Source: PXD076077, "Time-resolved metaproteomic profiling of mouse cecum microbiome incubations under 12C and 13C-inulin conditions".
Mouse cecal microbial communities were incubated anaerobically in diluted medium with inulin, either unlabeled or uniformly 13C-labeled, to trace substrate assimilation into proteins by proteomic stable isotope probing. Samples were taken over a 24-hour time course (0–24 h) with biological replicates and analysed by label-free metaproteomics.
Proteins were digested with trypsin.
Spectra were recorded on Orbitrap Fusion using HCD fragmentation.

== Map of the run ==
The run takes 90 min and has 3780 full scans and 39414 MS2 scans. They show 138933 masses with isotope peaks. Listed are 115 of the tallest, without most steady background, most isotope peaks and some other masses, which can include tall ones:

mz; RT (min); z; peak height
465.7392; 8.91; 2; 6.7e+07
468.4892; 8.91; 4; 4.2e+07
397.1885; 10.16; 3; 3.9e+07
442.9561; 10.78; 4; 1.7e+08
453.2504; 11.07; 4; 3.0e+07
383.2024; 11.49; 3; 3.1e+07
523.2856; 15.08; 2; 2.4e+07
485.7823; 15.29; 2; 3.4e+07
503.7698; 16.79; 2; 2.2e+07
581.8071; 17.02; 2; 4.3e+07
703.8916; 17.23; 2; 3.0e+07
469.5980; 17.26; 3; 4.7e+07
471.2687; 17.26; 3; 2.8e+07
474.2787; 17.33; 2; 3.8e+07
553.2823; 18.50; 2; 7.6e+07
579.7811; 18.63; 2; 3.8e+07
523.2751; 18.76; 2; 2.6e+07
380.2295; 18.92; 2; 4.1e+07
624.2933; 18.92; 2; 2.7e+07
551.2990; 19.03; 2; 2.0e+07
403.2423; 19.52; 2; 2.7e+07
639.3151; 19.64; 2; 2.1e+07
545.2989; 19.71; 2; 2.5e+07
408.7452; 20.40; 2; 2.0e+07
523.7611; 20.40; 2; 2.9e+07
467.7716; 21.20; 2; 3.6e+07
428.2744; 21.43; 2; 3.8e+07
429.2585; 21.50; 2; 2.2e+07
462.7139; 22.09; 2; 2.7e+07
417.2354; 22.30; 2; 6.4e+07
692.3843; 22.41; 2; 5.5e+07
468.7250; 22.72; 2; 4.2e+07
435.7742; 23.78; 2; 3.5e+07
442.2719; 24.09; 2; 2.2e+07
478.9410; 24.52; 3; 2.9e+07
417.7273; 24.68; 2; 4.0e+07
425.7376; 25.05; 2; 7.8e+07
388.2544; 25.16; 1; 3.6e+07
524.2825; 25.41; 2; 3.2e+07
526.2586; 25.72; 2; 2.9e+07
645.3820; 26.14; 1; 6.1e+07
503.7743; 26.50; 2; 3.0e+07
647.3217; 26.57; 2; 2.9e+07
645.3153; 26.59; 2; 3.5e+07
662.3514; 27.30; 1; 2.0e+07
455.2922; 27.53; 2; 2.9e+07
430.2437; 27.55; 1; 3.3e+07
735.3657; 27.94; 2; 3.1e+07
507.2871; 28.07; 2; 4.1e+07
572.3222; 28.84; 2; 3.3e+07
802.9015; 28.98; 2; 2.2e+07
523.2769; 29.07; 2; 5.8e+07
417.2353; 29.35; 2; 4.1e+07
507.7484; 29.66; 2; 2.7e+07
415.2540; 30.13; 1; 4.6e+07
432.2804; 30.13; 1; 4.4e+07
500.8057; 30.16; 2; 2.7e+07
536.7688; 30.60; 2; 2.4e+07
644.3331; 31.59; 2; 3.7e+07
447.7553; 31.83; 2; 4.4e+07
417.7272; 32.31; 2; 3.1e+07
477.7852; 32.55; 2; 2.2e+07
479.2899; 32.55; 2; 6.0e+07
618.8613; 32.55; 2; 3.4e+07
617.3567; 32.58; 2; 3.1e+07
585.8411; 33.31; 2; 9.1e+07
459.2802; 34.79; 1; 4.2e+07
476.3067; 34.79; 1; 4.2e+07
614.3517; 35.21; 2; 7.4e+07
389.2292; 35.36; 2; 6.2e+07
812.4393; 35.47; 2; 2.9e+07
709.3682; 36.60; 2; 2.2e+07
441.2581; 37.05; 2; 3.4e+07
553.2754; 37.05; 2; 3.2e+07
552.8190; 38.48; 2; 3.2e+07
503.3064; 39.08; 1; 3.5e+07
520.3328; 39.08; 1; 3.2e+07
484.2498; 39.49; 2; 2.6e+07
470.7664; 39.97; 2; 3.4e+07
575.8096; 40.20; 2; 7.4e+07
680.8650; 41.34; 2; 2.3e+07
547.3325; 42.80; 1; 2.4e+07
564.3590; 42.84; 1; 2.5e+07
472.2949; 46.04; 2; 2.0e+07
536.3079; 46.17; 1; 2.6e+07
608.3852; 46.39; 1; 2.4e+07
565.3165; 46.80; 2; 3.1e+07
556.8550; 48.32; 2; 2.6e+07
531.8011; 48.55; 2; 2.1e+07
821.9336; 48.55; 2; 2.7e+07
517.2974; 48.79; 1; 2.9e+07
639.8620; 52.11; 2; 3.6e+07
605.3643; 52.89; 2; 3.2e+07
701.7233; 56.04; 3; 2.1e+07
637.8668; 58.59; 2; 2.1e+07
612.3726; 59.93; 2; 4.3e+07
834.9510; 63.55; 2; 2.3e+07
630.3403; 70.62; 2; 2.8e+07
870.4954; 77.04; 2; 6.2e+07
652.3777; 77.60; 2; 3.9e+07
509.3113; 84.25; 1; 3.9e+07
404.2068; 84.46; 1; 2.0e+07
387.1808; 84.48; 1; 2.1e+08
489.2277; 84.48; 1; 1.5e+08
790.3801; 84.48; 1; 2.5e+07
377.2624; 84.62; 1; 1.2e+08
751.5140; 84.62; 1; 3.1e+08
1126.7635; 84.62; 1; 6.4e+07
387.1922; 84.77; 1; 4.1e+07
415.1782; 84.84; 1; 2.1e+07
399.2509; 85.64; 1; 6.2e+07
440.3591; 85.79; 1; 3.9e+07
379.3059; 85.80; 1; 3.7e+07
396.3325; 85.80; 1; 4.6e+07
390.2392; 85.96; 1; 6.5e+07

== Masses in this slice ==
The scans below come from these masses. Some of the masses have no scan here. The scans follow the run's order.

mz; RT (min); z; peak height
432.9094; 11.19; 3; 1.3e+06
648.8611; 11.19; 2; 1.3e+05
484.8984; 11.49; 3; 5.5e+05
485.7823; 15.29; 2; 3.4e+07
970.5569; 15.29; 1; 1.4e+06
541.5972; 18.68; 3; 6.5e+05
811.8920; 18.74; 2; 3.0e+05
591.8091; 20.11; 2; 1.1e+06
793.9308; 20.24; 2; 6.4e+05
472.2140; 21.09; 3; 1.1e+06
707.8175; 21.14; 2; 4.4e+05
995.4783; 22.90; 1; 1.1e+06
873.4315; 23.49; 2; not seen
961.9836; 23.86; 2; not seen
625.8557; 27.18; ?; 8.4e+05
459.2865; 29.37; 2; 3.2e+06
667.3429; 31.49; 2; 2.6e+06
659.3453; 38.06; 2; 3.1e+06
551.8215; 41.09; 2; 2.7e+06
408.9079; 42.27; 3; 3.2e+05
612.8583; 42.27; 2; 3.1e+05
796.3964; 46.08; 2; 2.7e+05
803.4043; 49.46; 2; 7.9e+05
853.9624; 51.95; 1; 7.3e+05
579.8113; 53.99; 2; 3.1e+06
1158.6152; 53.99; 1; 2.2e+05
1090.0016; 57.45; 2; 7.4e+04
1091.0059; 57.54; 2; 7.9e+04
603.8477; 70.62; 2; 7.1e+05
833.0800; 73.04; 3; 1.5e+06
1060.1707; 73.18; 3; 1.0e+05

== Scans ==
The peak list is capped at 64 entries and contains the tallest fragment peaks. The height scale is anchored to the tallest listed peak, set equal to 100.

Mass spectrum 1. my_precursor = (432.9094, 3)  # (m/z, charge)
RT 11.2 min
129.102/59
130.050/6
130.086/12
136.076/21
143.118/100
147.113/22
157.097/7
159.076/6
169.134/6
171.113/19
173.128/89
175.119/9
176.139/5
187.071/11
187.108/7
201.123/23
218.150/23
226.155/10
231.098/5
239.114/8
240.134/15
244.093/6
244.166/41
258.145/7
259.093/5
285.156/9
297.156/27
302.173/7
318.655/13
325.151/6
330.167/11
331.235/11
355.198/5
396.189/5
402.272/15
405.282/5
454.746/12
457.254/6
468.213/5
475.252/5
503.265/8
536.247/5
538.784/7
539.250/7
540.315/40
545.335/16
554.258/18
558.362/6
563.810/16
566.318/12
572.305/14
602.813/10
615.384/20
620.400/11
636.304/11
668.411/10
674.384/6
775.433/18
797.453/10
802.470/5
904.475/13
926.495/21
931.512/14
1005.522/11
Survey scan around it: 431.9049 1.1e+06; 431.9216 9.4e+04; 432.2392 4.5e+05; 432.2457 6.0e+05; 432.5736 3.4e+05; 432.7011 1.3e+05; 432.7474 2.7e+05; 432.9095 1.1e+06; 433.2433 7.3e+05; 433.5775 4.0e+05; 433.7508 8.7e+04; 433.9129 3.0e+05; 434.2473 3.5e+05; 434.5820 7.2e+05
Sequences that fit:
#1 AVSIEEKPAQPK | 99%
Identified fragments:
* 147.113 = y1 +K
* 244.166 = y2 +P
* 540.315 = y5 +PAQ
* 668.411 = y6 +K
* 797.453 = y7 +E
* 926.495 = y8 +E
* 563.810 = y10++ +SI
* 171.113 = b2 +AV
* 258.145 = b3 +S
* 129.102 = y1-H2O
* 130.086 = y1-NH3
* 226.155 = y2-H2O
* 355.198 = y3-NH3
* 240.134 = b3-H2O
* 143.118 = a2
* 297.156 = PAQ internal
* 330.167 = SIE internal

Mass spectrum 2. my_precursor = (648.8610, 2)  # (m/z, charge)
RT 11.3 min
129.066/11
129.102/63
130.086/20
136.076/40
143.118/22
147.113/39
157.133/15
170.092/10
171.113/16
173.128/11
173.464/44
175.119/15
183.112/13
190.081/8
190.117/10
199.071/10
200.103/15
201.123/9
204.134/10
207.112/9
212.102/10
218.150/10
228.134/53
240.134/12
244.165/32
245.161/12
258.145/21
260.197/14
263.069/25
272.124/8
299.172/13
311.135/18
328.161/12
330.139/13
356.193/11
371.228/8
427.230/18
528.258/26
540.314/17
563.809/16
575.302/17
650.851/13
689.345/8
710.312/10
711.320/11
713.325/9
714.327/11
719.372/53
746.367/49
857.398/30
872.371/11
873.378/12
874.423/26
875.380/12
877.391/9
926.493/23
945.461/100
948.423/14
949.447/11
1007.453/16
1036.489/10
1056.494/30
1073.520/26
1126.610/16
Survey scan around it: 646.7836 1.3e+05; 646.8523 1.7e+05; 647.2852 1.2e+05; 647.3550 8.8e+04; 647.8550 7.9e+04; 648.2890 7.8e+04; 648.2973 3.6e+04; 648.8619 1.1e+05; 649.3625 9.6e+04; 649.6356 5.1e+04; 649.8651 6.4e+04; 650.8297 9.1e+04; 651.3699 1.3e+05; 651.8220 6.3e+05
The same neutral mass as scan 1, in a different charge state and at about the same time. Shared peaks include scan 1's b2, b3, y1, y2, y5, y8 and y10++.
Sequences that fit:
#1 AVSIEEKPAQPK | 99%
Identified fragments:
* 147.113 = y1 +K
* 244.165 = y2 +P
* 540.314 = y5 +PAQ
* 926.493 = y8 +EEK
* 1126.610 = y10 +SI
* 563.809 = y10++
* 171.113 = b2 +AV
* 258.145 = b3 +S
* 371.228 = b4 +I
* 129.102 = y1-H2O
* 130.086 = y1-NH3
* 240.134 = b3-H2O
* 143.118 = a2

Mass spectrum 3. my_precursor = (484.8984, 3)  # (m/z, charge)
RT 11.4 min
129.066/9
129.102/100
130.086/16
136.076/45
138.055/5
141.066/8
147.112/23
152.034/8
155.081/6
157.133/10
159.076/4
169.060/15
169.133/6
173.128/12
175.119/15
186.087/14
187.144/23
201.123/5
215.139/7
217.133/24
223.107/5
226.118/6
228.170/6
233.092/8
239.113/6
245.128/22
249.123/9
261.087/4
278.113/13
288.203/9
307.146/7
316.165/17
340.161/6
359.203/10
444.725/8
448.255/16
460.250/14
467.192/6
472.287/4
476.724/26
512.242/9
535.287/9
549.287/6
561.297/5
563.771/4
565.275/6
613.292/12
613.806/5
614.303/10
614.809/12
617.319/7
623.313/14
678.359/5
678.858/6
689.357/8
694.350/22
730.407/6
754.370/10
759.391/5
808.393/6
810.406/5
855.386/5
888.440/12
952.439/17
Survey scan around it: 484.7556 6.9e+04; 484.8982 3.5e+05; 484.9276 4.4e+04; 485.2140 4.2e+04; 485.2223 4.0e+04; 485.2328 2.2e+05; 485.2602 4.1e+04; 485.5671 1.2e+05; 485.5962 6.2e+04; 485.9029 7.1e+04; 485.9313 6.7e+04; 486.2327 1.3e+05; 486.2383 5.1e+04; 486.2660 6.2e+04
Sequences that fit:
#1 GQPFAPGANPM[Oxidation]HGR | 90%
Identified fragments:
* 175.119 = y1 +R
* 613.292 = y5
* 307.146 = y5++
* 855.386 = y8 +GAN
* 952.439 = y9 +P
* 476.724 = y9++
* 512.242 = y10++ +A
* 186.087 = b2 +GQ
* 549.287 = y5-CH4SO
* 888.440 = y9-CH4SO
* 444.725 = y9-CH4SO++
* 169.060 = b2-NH3

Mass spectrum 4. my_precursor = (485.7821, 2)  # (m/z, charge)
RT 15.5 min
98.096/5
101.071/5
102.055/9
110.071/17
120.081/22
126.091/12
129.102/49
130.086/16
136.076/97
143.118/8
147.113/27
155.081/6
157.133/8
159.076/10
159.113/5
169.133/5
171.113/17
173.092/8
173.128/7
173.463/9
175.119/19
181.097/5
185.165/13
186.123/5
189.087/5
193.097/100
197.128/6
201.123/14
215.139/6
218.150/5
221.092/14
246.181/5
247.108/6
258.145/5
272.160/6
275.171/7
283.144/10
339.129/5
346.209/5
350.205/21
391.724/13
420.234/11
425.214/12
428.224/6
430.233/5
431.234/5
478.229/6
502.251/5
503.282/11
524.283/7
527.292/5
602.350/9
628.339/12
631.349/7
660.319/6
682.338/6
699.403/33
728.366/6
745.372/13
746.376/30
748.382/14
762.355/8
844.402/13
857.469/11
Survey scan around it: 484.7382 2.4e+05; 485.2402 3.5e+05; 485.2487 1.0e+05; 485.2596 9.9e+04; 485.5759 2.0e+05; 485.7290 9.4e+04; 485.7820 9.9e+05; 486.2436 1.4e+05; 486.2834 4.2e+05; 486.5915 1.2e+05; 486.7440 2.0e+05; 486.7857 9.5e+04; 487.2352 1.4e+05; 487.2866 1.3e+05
Sequences that fit:
#1 IGTPVVEGAK | 99%
Identified fragments:
* 147.113 = y1 +K
* 218.150 = y2 +A
* 275.171 = y3 +G
* 503.282 = y5 +VE
* 602.350 = y6 +V
* 699.403 = y7 +P
* 350.205 = y7++
* 857.469 = y9 +GT
* 171.113 = b2 +IG
* 272.160 = b3 +T
* 129.102 = y1-H2O
* 130.086 = y1-NH3
* 201.123 = y2-NH3
* 258.145 = y3-NH3
* 391.724 = y8-H2O++
* 420.234 = y9-H2O++
* 143.118 = a2
* 102.055 = immonium E

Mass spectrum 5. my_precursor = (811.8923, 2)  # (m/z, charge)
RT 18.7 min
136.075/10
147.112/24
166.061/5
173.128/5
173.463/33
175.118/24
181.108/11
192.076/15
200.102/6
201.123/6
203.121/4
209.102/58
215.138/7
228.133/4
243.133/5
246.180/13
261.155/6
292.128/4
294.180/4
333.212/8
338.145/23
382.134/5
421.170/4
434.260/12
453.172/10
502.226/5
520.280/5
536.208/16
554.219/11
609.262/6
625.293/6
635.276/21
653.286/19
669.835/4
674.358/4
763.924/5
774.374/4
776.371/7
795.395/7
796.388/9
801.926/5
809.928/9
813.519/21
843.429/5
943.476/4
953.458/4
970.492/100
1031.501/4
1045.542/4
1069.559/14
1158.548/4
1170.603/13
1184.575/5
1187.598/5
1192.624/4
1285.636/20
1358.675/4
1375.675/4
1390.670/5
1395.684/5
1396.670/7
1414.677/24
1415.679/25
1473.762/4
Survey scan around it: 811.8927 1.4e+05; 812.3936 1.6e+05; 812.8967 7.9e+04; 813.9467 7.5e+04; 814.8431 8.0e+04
Sequences that fit:
#1 AHEDTVPVANGEIDR | 99%
Identified fragments:
* 175.118 = y1 +R
* 774.374 = y7
* 970.492 = y9 +PV
* 1069.559 = y10 +V
* 1170.603 = y11 +T
* 1285.636 = y12 +D
* 1414.677 = y13 +E
* 776.371 = y14++ +H
* 209.102 = b2 +AH
* 338.145 = b3 +E
* 453.172 = b4 +D
* 554.219 = b5 +T
* 653.286 = b6 +V
* 953.458 = y9-NH3
* 1396.670 = y13-H2O
* 536.208 = b5-H2O
* 635.276 = b6-H2O
* 181.108 = a2
* 625.293 = a6
* 173.128 = TV-CO internal
* 201.123 = TV internal
* 215.138 = EI-CO internal
* 243.133 = EI internal
* 382.134 = HED internal
* 1415.679 = y13 isotope

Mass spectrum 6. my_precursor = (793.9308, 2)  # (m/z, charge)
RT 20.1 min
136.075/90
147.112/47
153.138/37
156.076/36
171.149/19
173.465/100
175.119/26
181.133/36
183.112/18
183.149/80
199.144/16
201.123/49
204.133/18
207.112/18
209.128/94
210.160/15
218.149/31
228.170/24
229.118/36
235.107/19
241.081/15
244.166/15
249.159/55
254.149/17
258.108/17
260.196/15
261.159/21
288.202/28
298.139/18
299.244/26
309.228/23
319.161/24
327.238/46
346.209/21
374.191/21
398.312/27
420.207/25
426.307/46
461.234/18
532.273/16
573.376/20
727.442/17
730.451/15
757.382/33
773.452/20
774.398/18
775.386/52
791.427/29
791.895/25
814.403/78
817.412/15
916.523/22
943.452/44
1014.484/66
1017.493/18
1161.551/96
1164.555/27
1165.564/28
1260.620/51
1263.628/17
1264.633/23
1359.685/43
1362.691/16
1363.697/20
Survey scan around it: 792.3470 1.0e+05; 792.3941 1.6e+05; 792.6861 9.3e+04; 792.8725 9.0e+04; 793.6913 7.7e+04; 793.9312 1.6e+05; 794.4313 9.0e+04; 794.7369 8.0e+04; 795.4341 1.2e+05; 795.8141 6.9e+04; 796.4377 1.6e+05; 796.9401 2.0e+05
Sequences that fit:
#1 KVVVFAEGPQADQAK | 99%
Identified fragments:
* 147.112 = y1 +K
* 218.149 = y2 +A
* 346.209 = y3 +Q
* 461.234 = y4 +D
* 532.273 = y5 +A
* 757.382 = y7 +PQ
* 814.403 = y8 +G
* 943.452 = y9 +E
* 1014.484 = y10 +A
* 1161.551 = y11 +F
* 1260.620 = y12 +V
* 1359.685 = y13 +V
* 228.170 = b2 +KV
* 327.238 = b3 +V
* 426.307 = b4 +V
* 573.376 = b5 +F
* 773.452 = b7 +AE
* 201.123 = y2-NH3
* 210.160 = b2-H2O
* 309.228 = b3-H2O
* 299.244 = a3
* 398.312 = a4
* 258.108 = AEG internal

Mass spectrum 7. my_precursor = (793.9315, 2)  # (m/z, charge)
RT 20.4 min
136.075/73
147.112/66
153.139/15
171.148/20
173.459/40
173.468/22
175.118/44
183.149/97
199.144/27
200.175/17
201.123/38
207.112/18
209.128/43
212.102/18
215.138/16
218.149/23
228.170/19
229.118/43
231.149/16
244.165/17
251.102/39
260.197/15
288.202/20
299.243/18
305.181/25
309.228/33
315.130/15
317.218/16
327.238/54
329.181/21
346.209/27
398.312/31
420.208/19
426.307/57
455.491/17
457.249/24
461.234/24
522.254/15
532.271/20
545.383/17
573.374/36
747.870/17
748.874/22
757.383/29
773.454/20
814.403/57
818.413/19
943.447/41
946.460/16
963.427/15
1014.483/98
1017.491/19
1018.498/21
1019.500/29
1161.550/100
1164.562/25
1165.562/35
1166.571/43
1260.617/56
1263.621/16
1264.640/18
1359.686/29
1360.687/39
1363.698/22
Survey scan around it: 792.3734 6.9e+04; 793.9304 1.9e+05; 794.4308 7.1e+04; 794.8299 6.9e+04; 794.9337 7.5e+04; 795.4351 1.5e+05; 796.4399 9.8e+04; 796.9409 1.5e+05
Same precursor as scan 6 and at about the same time. Recurring here: that scan's y5, y7, y8, y9, y10, y11, y12 and y13.
Sequences that fit:
#1 KVVVFAEGPQADQAK | 99%
Identified fragments:
* 147.112 = y1 +K
* 218.149 = y2 +A
* 346.209 = y3 +Q
* 461.234 = y4 +D
* 532.271 = y5 +A
* 757.383 = y7 +PQ
* 814.403 = y8 +G
* 943.447 = y9 +E
* 1014.483 = y10 +A
* 1161.550 = y11 +F
* 1260.617 = y12 +V
* 1359.686 = y13 +V
* 228.170 = b2 +KV
* 327.238 = b3 +V
* 426.307 = b4 +V
* 573.374 = b5 +F
* 773.454 = b7 +AE
* 201.123 = y2-NH3
* 329.181 = y3-NH3
* 309.228 = b3-H2O
* 200.175 = a2
* 299.243 = a3
* 398.312 = a4
* 545.383 = a5
* 171.148 = VV-CO internal
* 199.144 = VV internal
* 315.130 = QAD internal
* 1360.687 = y13 isotope

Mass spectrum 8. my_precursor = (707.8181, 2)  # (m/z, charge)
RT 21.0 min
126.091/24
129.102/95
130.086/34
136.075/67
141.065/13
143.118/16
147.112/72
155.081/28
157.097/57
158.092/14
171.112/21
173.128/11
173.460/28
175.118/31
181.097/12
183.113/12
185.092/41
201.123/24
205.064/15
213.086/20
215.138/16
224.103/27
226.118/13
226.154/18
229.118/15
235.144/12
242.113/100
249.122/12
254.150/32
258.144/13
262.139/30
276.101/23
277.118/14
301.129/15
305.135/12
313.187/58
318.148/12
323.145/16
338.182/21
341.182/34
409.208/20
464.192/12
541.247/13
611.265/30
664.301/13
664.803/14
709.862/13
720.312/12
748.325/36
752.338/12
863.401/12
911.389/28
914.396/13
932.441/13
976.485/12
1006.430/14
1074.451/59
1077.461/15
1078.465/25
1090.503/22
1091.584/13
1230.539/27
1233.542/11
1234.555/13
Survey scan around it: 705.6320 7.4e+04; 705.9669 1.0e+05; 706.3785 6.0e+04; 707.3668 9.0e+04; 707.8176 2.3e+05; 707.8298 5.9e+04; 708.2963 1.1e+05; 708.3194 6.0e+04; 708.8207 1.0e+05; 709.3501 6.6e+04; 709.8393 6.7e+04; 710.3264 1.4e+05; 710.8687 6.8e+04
Sequences that fit:
#1 SPGVYYHSDFDK | 99%
Identified fragments:
* 147.112 = y1 +K
* 262.139 = y2 +D
* 409.208 = y3 +F
* 611.265 = y5 +SD
* 748.325 = y6 +H
* 911.389 = y7 +Y
* 1074.451 = y8 +Y
* 1230.539 = y10 +GV
* 664.301 = y11++ +P
* 185.092 = b2 +SP
* 242.113 = b3 +G
* 341.182 = b4 +V
* 1006.430 = b9
* 129.102 = y1-H2O
* 130.086 = y1-NH3
* 224.103 = b3-H2O
* 157.097 = a2
* 313.187 = a4
* 155.081 = PG internal
* 254.150 = PGV internal
* 301.129 = YH internal
* 464.192 = YYH internal
* 136.075 = immonium Y
* 664.803 = y11++ isotope

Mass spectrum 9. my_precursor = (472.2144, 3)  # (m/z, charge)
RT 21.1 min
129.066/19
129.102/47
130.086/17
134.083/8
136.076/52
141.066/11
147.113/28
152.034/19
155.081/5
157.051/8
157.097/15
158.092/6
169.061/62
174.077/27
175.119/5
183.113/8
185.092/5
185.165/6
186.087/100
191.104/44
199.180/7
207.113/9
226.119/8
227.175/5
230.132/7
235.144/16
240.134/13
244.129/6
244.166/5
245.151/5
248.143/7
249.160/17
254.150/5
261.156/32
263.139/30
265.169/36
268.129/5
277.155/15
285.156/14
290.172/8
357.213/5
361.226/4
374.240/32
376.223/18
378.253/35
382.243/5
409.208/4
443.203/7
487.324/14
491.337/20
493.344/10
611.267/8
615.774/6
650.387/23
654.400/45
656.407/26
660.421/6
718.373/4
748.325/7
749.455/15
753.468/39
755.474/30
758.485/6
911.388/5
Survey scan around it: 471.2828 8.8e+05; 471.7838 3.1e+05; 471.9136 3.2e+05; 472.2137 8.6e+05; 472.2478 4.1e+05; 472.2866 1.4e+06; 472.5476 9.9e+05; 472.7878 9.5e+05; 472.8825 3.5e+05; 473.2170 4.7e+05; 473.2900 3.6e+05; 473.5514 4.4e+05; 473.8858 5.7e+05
The same neutral mass as scan 8, at another charge and at about the same time. Recurring here: scan 8's b2, y1, y3, y5, y6 and y7.
Sequences that fit:
#1 SPGVYYHSDFDK | 90%
Identified fragments:
* 147.113 = y1 +K
* 409.208 = y3 +FD
* 611.267 = y5 +SD
* 748.325 = y6 +H
* 911.388 = y7 +Y
* 615.774 = y10++ +GVY
* 443.203 = y11+++ +P
* 185.092 = b2 +SP
* 129.102 = y1-H2O
* 130.086 = y1-NH3
* 244.129 = y2-H2O
* 157.097 = a2
* 136.076 = immonium Y

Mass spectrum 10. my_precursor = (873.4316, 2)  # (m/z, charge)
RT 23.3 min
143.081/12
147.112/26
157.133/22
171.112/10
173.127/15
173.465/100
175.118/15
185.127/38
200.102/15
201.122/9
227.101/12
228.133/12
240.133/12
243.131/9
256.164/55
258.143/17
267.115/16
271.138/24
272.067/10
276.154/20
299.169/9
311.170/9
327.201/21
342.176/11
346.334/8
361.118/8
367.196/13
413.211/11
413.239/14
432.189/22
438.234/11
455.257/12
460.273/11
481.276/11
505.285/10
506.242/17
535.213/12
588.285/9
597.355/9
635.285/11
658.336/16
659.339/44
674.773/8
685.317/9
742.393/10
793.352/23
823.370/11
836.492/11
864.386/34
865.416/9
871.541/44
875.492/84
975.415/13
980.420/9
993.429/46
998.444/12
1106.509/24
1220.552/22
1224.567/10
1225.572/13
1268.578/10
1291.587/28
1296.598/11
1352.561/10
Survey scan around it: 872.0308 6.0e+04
Sequences that fit:
#1 LAAAQANIEAGTETEEK | 99%
Identified fragments:
* 147.112 = y1 +K
* 276.154 = y2 +E
* 506.242 = y4 +TE
* 635.285 = y5 +E
* 793.352 = y7 +GT
* 864.386 = y8 +A
* 993.429 = y9 +E
* 1106.509 = y10 +I
* 1220.552 = y11 +N
* 1291.587 = y12 +A
* 185.127 = b2 +LA
* 256.164 = b3 +A
* 327.201 = b4 +A
* 455.257 = b5 +Q
* 258.143 = y2-H2O
* 975.415 = y9-H2O
* 438.234 = b5-NH3
* 157.133 = a2
* 271.138 = AAQ internal
* 299.169 = ANI internal
* 342.176 = AAAQ internal

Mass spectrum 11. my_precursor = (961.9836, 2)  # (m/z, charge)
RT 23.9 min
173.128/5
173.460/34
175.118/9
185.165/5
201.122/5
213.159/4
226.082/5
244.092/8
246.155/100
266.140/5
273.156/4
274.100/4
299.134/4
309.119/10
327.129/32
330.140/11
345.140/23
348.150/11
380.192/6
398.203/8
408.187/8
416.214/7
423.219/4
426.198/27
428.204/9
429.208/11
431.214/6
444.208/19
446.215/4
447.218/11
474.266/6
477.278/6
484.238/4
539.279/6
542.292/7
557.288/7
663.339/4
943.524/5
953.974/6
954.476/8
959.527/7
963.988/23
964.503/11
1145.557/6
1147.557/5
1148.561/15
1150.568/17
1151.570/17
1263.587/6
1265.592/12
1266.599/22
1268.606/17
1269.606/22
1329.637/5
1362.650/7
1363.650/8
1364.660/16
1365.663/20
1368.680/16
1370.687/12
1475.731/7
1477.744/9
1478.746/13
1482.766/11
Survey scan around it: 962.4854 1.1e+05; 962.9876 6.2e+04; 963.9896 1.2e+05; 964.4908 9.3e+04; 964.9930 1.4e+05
Sequences that fit:
#1 ENTVIVDGM[Oxidation]GEKSAIDAR picked at isotope +2 | 90%
Identified fragments:
* 175.118 = y1 +R
* 246.155 = y2 +A
* 474.266 = y4 +ID
* 1265.592 = y12
* 1364.660 = y13 +V
* 1477.744 = y14 +I
* 244.092 = b2 +EN
* 345.140 = b3 +T
* 444.208 = b4 +V
* 557.288 = b5 +I
* 226.082 = b2-H2O
* 327.129 = b3-H2O
* 426.198 = b4-H2O
* 539.279 = b5-H2O
* 416.214 = a4
* 1266.599 = y12 isotope
* 1365.663 = y13 isotope
* 1478.746 = y14 isotope

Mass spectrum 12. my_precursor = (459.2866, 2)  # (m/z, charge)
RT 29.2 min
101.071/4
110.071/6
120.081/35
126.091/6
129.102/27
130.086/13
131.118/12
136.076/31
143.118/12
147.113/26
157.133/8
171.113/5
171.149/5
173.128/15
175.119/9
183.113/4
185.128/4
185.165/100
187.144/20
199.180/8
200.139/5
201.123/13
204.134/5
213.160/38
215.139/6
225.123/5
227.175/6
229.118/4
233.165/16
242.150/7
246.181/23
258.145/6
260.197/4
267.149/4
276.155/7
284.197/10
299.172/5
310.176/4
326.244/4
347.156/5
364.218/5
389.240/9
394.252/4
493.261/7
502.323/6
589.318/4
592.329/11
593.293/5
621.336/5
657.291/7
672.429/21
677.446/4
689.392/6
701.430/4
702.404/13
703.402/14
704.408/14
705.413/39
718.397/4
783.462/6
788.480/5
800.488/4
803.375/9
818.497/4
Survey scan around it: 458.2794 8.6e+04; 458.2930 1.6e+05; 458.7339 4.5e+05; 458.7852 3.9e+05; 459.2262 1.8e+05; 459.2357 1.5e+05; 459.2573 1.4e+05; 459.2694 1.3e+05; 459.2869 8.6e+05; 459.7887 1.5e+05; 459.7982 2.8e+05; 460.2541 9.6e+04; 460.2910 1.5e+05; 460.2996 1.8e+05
Sequences that fit:
#1 LIVVDDLK picked at isotope +3 | 30%
#2 IVIAEIEK picked at isotope +3 | 20%
Identified fragments under the best match:
* 147.113 = y1 +K
* 260.197 = y2 +L
* 589.318 = y5 +VDD
* 227.175 = b2 +LI
* 326.244 = b3 +V
* 129.102 = y1-H2O
* 130.086 = y1-NH3
* 783.462 = y7-H2O
* 199.180 = a2

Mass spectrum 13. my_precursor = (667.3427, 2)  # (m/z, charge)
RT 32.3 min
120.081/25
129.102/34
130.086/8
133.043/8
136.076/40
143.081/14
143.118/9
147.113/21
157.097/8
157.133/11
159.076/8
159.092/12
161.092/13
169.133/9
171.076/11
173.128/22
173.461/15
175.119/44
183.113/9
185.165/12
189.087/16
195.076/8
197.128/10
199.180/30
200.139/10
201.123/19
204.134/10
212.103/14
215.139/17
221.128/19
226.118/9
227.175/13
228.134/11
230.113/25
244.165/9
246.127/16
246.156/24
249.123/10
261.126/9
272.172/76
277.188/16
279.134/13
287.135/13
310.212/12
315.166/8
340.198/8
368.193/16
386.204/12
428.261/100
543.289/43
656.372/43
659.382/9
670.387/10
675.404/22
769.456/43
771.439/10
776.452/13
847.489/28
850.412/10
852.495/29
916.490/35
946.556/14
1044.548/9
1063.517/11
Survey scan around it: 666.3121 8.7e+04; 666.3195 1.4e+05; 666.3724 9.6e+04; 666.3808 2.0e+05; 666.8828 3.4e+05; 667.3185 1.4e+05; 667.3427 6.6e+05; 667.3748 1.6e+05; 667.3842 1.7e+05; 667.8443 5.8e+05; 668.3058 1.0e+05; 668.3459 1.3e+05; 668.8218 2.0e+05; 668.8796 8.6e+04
Sequences that fit:
#1 TSTQM[Oxidation]LLDGPVR | 99%
Identified fragments:
* 175.119 = y1 +R
* 428.261 = y4 +GPV
* 543.289 = y5 +D
* 656.372 = y6 +L
* 769.456 = y7 +L
* 916.490 = y8 +M[Oxidation]
* 1044.548 = y9 +Q
* 189.087 = b2 +TS
* 852.495 = y8-CH4SO
* 171.076 = b2-H2O
* 161.092 = a2

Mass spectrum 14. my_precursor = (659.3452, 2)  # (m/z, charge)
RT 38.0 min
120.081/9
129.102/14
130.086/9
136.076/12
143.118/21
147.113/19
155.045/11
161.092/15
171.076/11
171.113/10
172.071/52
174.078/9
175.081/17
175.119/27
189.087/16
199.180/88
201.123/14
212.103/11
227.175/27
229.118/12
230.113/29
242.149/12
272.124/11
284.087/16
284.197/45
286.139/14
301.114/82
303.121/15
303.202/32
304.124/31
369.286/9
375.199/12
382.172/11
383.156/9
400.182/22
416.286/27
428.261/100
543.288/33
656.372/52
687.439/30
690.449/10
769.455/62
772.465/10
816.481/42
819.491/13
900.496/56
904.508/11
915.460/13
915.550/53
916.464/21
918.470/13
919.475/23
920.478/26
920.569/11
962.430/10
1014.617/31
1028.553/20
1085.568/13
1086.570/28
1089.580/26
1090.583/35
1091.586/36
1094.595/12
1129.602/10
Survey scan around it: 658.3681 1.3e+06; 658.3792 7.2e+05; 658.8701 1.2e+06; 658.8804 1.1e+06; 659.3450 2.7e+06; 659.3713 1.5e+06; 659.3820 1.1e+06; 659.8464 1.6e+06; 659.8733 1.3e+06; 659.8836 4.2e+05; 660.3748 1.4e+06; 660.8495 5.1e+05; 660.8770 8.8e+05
Relative to scan 13, this peptide measures about 16.00 Da lighter. Shared peaks include that scan's b2, y1, y4, y5, y6 and y7. Moved by the same mass: that scan's y8 to 900.496, y9 to 1028.553.
Sequences that fit:
#1 TSTQMLLDGPVR | 99%
Identified fragments:
* 175.119 = y1 +R
* 428.261 = y4 +GPV
* 543.288 = y5 +D
* 656.372 = y6 +L
* 769.455 = y7 +L
* 900.496 = y8 +M
* 1028.553 = y9 +Q
* 1129.602 = y10 +T
* 189.087 = b2 +TS
* 171.076 = b2-H2O
* 272.124 = b3-H2O
* 400.182 = b4-H2O
* 161.092 = a2
* 286.139 = LDG internal

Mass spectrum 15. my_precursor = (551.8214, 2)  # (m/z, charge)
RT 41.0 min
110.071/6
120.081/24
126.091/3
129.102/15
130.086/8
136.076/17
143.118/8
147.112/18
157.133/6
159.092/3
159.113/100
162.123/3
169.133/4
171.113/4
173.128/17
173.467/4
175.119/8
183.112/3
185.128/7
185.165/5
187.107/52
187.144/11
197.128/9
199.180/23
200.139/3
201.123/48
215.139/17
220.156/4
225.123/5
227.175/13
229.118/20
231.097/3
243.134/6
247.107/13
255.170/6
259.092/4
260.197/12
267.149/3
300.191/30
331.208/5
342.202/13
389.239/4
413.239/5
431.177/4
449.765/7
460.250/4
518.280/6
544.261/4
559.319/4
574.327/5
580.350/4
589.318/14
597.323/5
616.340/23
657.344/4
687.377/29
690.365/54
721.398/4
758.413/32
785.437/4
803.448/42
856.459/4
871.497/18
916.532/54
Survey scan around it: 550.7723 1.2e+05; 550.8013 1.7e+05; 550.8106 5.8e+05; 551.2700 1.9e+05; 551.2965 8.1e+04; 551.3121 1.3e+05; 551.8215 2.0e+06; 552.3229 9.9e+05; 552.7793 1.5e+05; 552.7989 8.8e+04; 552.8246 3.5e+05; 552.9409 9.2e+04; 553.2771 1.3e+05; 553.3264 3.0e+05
Sequences that fit:
#1 SVLLTAEELK | 99%
Identified fragments:
* 147.112 = y1 +K
* 260.197 = y2 +L
* 389.239 = y3 +E
* 518.280 = y4 +E
* 589.318 = y5 +A
* 690.365 = y6 +T
* 803.448 = y7 +L
* 916.532 = y8 +L
* 187.107 = b2 +SV
* 300.191 = b3 +L
* 129.102 = y1-H2O
* 130.086 = y1-NH3
* 785.437 = y7-H2O
* 449.765 = y8-H2O++
* 159.113 = a2
* 187.144 = LT-CO internal
* 197.128 = LT-H2O internal
* 199.180 = LL-CO internal
* 215.139 = LT internal
* 225.123 = EL-H2O internal
* 227.175 = LL internal
* 231.097 = EE-CO internal
* 243.134 = EL internal
* 259.092 = EE internal
* 431.177 = TAEE internal

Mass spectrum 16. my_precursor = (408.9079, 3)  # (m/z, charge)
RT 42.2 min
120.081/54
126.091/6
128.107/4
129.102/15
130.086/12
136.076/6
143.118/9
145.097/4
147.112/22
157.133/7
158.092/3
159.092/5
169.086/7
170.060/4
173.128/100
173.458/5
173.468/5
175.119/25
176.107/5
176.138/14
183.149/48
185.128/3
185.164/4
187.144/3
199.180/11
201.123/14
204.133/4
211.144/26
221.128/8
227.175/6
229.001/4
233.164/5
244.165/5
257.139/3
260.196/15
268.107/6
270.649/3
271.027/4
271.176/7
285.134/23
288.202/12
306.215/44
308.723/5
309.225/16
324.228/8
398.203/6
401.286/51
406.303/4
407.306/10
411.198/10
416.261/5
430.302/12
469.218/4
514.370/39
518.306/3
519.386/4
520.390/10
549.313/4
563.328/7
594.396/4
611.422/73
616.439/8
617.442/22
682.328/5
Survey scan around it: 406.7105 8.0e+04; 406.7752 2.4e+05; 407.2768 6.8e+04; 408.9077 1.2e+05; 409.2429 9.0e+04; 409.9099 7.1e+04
Sequences that fit:
#1 FHPSVNLGIIK | 99%
Identified fragments:
* 147.112 = y1 +K
* 260.196 = y2 +I
* 187.144 = y3++ +I
* 430.302 = y4 +G
* 285.134 = b2 +FH
* 469.218 = b4 +PS
* 682.328 = b6 +VN
* 129.102 = y1-H2O
* 130.086 = y1-NH3
* 257.139 = a2
* 120.081 = immonium F

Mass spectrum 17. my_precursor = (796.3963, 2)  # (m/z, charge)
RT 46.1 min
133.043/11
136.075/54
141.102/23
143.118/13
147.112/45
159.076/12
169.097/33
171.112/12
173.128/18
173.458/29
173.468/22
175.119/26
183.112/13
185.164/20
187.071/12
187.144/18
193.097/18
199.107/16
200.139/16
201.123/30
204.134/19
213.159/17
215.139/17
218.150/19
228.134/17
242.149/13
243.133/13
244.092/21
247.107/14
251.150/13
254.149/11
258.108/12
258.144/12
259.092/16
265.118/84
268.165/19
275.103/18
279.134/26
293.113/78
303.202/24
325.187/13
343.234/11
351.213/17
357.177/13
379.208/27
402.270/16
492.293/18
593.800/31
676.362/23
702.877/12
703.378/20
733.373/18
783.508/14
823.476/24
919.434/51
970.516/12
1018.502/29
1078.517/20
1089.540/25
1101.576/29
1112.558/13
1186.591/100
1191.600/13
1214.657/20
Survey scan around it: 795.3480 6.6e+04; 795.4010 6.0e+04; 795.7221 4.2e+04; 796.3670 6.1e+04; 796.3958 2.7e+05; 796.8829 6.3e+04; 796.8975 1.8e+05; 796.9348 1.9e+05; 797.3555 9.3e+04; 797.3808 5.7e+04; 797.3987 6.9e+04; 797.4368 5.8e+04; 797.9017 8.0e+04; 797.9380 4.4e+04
Sequences that fit:
#1 EYIPAVGEGIEEASK | 98%
Identified fragments:
* 147.112 = y1 +K
* 733.373 = y7
* 919.434 = y9 +GE
* 1018.502 = y10 +V
* 1089.540 = y11 +A
* 1186.591 = y12 +P
* 593.800 = y12++
* 293.113 = b2 +EY
* 275.103 = b2-H2O
* 265.118 = a2
* 228.134 = AVG internal
* 244.092 = GEG internal
* 268.165 = PAV internal
* 325.187 = PAVG internal
* 357.177 = AVGE internal
* 136.075 = immonium Y

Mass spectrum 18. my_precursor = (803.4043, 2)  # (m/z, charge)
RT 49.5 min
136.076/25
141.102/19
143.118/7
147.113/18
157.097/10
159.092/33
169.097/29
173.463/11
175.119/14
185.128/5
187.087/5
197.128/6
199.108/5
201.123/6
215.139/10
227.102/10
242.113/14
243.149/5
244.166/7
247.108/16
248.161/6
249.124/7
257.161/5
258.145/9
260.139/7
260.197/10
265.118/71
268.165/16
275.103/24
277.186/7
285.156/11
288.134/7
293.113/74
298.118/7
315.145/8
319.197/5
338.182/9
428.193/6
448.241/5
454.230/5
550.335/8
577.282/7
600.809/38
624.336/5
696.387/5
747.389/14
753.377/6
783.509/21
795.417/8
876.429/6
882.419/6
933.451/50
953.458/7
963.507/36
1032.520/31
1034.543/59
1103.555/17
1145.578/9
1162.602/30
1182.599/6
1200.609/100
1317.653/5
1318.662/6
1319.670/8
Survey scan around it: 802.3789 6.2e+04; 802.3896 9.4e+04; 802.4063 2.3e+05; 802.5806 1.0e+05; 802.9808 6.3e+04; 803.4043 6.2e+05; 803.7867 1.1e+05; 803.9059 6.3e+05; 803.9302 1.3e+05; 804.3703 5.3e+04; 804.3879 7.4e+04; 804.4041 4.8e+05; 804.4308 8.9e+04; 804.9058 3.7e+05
Sequences that fit: no confident match

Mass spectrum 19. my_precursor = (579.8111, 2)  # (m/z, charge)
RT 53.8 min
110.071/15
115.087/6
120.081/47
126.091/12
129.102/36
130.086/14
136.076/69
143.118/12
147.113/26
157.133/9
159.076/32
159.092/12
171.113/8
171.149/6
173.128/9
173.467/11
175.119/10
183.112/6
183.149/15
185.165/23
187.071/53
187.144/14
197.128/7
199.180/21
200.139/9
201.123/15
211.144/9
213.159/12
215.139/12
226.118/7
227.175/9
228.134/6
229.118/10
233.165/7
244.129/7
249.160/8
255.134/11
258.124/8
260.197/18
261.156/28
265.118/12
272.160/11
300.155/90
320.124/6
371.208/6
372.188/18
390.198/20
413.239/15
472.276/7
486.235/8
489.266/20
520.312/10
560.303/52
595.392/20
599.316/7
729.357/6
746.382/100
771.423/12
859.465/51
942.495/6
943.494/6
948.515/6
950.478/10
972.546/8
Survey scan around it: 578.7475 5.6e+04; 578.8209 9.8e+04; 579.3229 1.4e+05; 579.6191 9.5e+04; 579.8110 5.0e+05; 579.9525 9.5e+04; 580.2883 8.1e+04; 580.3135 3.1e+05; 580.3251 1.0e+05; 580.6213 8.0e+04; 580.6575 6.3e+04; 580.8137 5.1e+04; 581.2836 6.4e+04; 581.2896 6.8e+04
Sequences that fit:
#1 DALLWAVENK | 99%
Identified fragments:
* 147.113 = y1 +K
* 261.156 = y2 +N
* 390.198 = y3 +E
* 489.266 = y4 +V
* 560.303 = y5 +A
* 746.382 = y6 +W
* 859.465 = y7 +L
* 972.546 = y8 +L
* 187.071 = b2 +DA
* 300.155 = b3 +L
* 413.239 = b4 +L
* 599.316 = b5 +W
* 129.102 = y1-H2O
* 130.086 = y1-NH3
* 244.129 = y2-NH3
* 372.188 = y3-H2O
* 729.357 = y6-NH3
* 159.076 = a2
* 272.160 = a3
* 143.118 = AV-CO internal
* 171.113 = AV internal
* 199.180 = LL-CO internal
* 201.123 = VE-CO internal
* 227.175 = LL internal
* 229.118 = VE internal
* 258.124 = WA internal
* 371.208 = LWA internal
* 486.235 = WAVE internal
* 159.092 = immonium W

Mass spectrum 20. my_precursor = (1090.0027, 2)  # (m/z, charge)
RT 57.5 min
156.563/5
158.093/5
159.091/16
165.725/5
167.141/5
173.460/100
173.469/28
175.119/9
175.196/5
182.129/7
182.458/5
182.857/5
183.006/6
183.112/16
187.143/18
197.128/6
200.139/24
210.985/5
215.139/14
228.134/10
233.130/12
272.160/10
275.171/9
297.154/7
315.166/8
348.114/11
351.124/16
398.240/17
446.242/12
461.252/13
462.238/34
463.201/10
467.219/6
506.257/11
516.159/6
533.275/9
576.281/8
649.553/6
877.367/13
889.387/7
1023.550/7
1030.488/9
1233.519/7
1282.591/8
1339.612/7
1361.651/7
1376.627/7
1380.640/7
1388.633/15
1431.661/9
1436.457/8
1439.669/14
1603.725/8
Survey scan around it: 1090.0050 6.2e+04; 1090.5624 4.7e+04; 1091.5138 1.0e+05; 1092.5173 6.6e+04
Sequences that fit:
#1 TIGFGAEN[Deamidated]GLNQVDADDWQK | 85%
Identified fragments:
* 275.171 = y2 +QK
* 461.252 = y3 +W
* 576.281 = y4 +D
* 877.367 = y7 +DAD
* 1388.633 = y12
* 215.139 = b2 +TI
* 272.160 = b3 +G
* 1603.725 = b16
* 197.128 = b2-H2O
* 187.143 = a2
* 159.091 = immonium W

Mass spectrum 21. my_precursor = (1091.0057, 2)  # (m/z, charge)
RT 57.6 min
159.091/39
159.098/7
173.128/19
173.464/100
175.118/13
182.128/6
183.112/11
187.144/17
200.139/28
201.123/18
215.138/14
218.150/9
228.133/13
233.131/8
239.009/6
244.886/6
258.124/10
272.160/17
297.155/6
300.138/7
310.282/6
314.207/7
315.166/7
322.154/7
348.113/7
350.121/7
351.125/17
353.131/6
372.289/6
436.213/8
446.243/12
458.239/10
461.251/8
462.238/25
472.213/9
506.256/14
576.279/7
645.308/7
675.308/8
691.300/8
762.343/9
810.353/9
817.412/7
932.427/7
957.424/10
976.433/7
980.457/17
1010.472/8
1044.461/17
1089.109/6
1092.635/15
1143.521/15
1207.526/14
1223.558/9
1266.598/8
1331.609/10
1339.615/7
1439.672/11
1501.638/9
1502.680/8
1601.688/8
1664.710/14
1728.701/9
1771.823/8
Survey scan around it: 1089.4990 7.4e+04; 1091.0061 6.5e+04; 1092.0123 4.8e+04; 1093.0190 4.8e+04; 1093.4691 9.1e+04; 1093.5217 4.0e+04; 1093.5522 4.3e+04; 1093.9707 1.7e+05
Sequences that fit:
#1 TIGFGAEN[Deamidated]GLNQVDADDWQK picked at isotope +2 | 70%
#2 TIGFGAENGLNQVDADDWQK picked at isotope +3 | 15%
Identified fragments under the best match:
* 461.251 = y3 +WQK
* 576.279 = y4 +D
* 691.300 = y5 +D
* 762.343 = y6 +A
* 976.433 = y8 +VD
* 1331.609 = y11 +LNQ
* 215.138 = b2 +TI
* 272.160 = b3 +G
* 458.239 = b5-H2O
* 187.144 = a2
* 159.091 = immonium W

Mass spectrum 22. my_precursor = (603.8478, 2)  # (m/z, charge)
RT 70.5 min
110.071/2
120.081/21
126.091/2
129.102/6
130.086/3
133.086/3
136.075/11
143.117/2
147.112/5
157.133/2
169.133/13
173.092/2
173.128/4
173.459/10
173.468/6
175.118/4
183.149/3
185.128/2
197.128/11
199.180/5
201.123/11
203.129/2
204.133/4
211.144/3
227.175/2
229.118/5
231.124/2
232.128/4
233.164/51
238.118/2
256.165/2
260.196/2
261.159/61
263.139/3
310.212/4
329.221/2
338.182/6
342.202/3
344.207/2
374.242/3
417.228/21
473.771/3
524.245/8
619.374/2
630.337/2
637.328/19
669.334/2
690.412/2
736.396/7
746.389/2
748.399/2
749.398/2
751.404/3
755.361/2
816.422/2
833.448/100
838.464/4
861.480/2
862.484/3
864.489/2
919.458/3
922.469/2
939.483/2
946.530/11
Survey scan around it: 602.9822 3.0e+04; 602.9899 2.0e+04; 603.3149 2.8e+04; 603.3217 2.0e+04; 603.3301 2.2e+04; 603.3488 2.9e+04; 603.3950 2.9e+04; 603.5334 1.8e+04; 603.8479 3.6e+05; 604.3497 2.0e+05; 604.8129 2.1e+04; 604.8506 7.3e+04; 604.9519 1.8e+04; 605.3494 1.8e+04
Sequences that fit:
#1 FLIPVIGEYR | 99%
Identified fragments:
* 175.118 = y1 +R
* 338.182 = y2 +Y
* 524.245 = y4 +GE
* 637.328 = y5 +I
* 736.396 = y6 +V
* 833.448 = y7 +P
* 417.228 = y7++
* 946.530 = y8 +I
* 473.771 = y8++
* 261.159 = b2 +FL
* 374.242 = b3 +I
* 816.422 = y7-NH3
* 233.164 = a2
* 169.133 = PV-CO internal
* 183.149 = IP-CO internal
* 197.128 = PV internal
* 199.180 = LI-CO internal
* 211.144 = IP internal
* 227.175 = LI internal
* 310.212 = IPV internal
* 120.081 = immonium F
* 136.075 = immonium Y

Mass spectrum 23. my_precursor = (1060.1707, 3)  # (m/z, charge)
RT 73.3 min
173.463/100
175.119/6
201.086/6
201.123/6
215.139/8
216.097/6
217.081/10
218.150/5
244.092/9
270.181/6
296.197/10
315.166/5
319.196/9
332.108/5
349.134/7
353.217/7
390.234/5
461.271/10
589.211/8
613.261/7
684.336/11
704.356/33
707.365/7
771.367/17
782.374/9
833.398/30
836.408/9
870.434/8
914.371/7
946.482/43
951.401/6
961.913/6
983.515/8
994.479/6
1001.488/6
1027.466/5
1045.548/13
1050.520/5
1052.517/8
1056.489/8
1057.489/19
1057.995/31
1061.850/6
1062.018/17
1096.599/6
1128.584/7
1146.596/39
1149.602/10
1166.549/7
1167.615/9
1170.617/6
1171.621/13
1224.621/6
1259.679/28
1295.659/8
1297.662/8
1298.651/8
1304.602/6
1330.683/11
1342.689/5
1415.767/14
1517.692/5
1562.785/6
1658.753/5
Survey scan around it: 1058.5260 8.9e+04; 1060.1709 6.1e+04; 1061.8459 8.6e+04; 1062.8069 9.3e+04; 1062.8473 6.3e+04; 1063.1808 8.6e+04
Sequences that fit:
#1 TDDQEFGAYQHN[Deamidated]GGQIGVITVLEGADAATAK picked at isotope +1 | 80%
Identified fragments:
* 218.150 = y2 +AK
* 319.196 = y3 +T
* 390.234 = y4 +A
* 461.271 = y5 +A
* 704.356 = y8 +GAD
* 833.398 = y9 +E
* 946.482 = y10 +L
* 1045.548 = y11 +V
* 1146.596 = y12 +T
* 1259.679 = y13 +I
* 1415.767 = y15 +GV
* 217.081 = b2 +TD
* 332.108 = b3 +D
* 589.211 = b5 +QE
* 201.123 = y2-NH3
* 315.166 = y7-H2O++
* 1128.584 = y12-H2O
* 951.401 = b18-NH3++
* 215.139 = IT internal
* 216.097 = DQ-CO internal
* 244.092 = DQ internal
* 270.181 = IGV internal

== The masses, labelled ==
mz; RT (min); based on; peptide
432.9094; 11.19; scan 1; AVSIEEKPAQPK
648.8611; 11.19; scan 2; AVSIEEKPAQPK
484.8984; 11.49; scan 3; GQPFAPGANPM[Oxidation]HGR
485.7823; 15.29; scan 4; IGTPVVEGAK
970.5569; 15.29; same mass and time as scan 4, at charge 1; IGTPVVEGAK
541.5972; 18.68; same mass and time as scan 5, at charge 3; AHEDTVPVANGEIDR
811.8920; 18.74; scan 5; AHEDTVPVANGEIDR
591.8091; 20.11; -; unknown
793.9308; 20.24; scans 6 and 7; KVVVFAEGPQADQAK
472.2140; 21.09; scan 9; SPGVYYHSDFDK
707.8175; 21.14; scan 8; SPGVYYHSDFDK
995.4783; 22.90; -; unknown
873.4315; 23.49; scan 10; LAAAQANIEAGTETEEK
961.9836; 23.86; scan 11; ENTVIVDGM[Oxidation]GEKSAIDAR picked at isotope +2
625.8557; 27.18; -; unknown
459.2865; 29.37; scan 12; LIVVDDLK picked at isotope +3 (only a guess)
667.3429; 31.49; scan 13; TSTQM[Oxidation]LLDGPVR
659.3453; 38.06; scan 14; TSTQMLLDGPVR
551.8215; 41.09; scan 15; SVLLTAEELK
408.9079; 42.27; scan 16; FHPSVNLGIIK
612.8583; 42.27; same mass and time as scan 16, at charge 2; FHPSVNLGIIK
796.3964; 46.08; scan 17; EYIPAVGEGIEEASK
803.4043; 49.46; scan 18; unknown
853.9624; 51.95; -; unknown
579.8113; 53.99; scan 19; DALLWAVENK
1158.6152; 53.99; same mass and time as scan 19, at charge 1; DALLWAVENK
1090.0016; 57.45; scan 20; TIGFGAEN[Deamidated]GLNQVDADDWQK
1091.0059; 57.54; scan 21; TIGFGAEN[Deamidated]GLNQVDADDWQK picked at isotope +2 (uncertain)
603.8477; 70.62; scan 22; FLIPVIGEYR
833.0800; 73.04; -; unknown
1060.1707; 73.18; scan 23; TDDQEFGAYQHN[Deamidated]GGQIGVITVLEGADAATAK picked at isotope +1 (uncertain)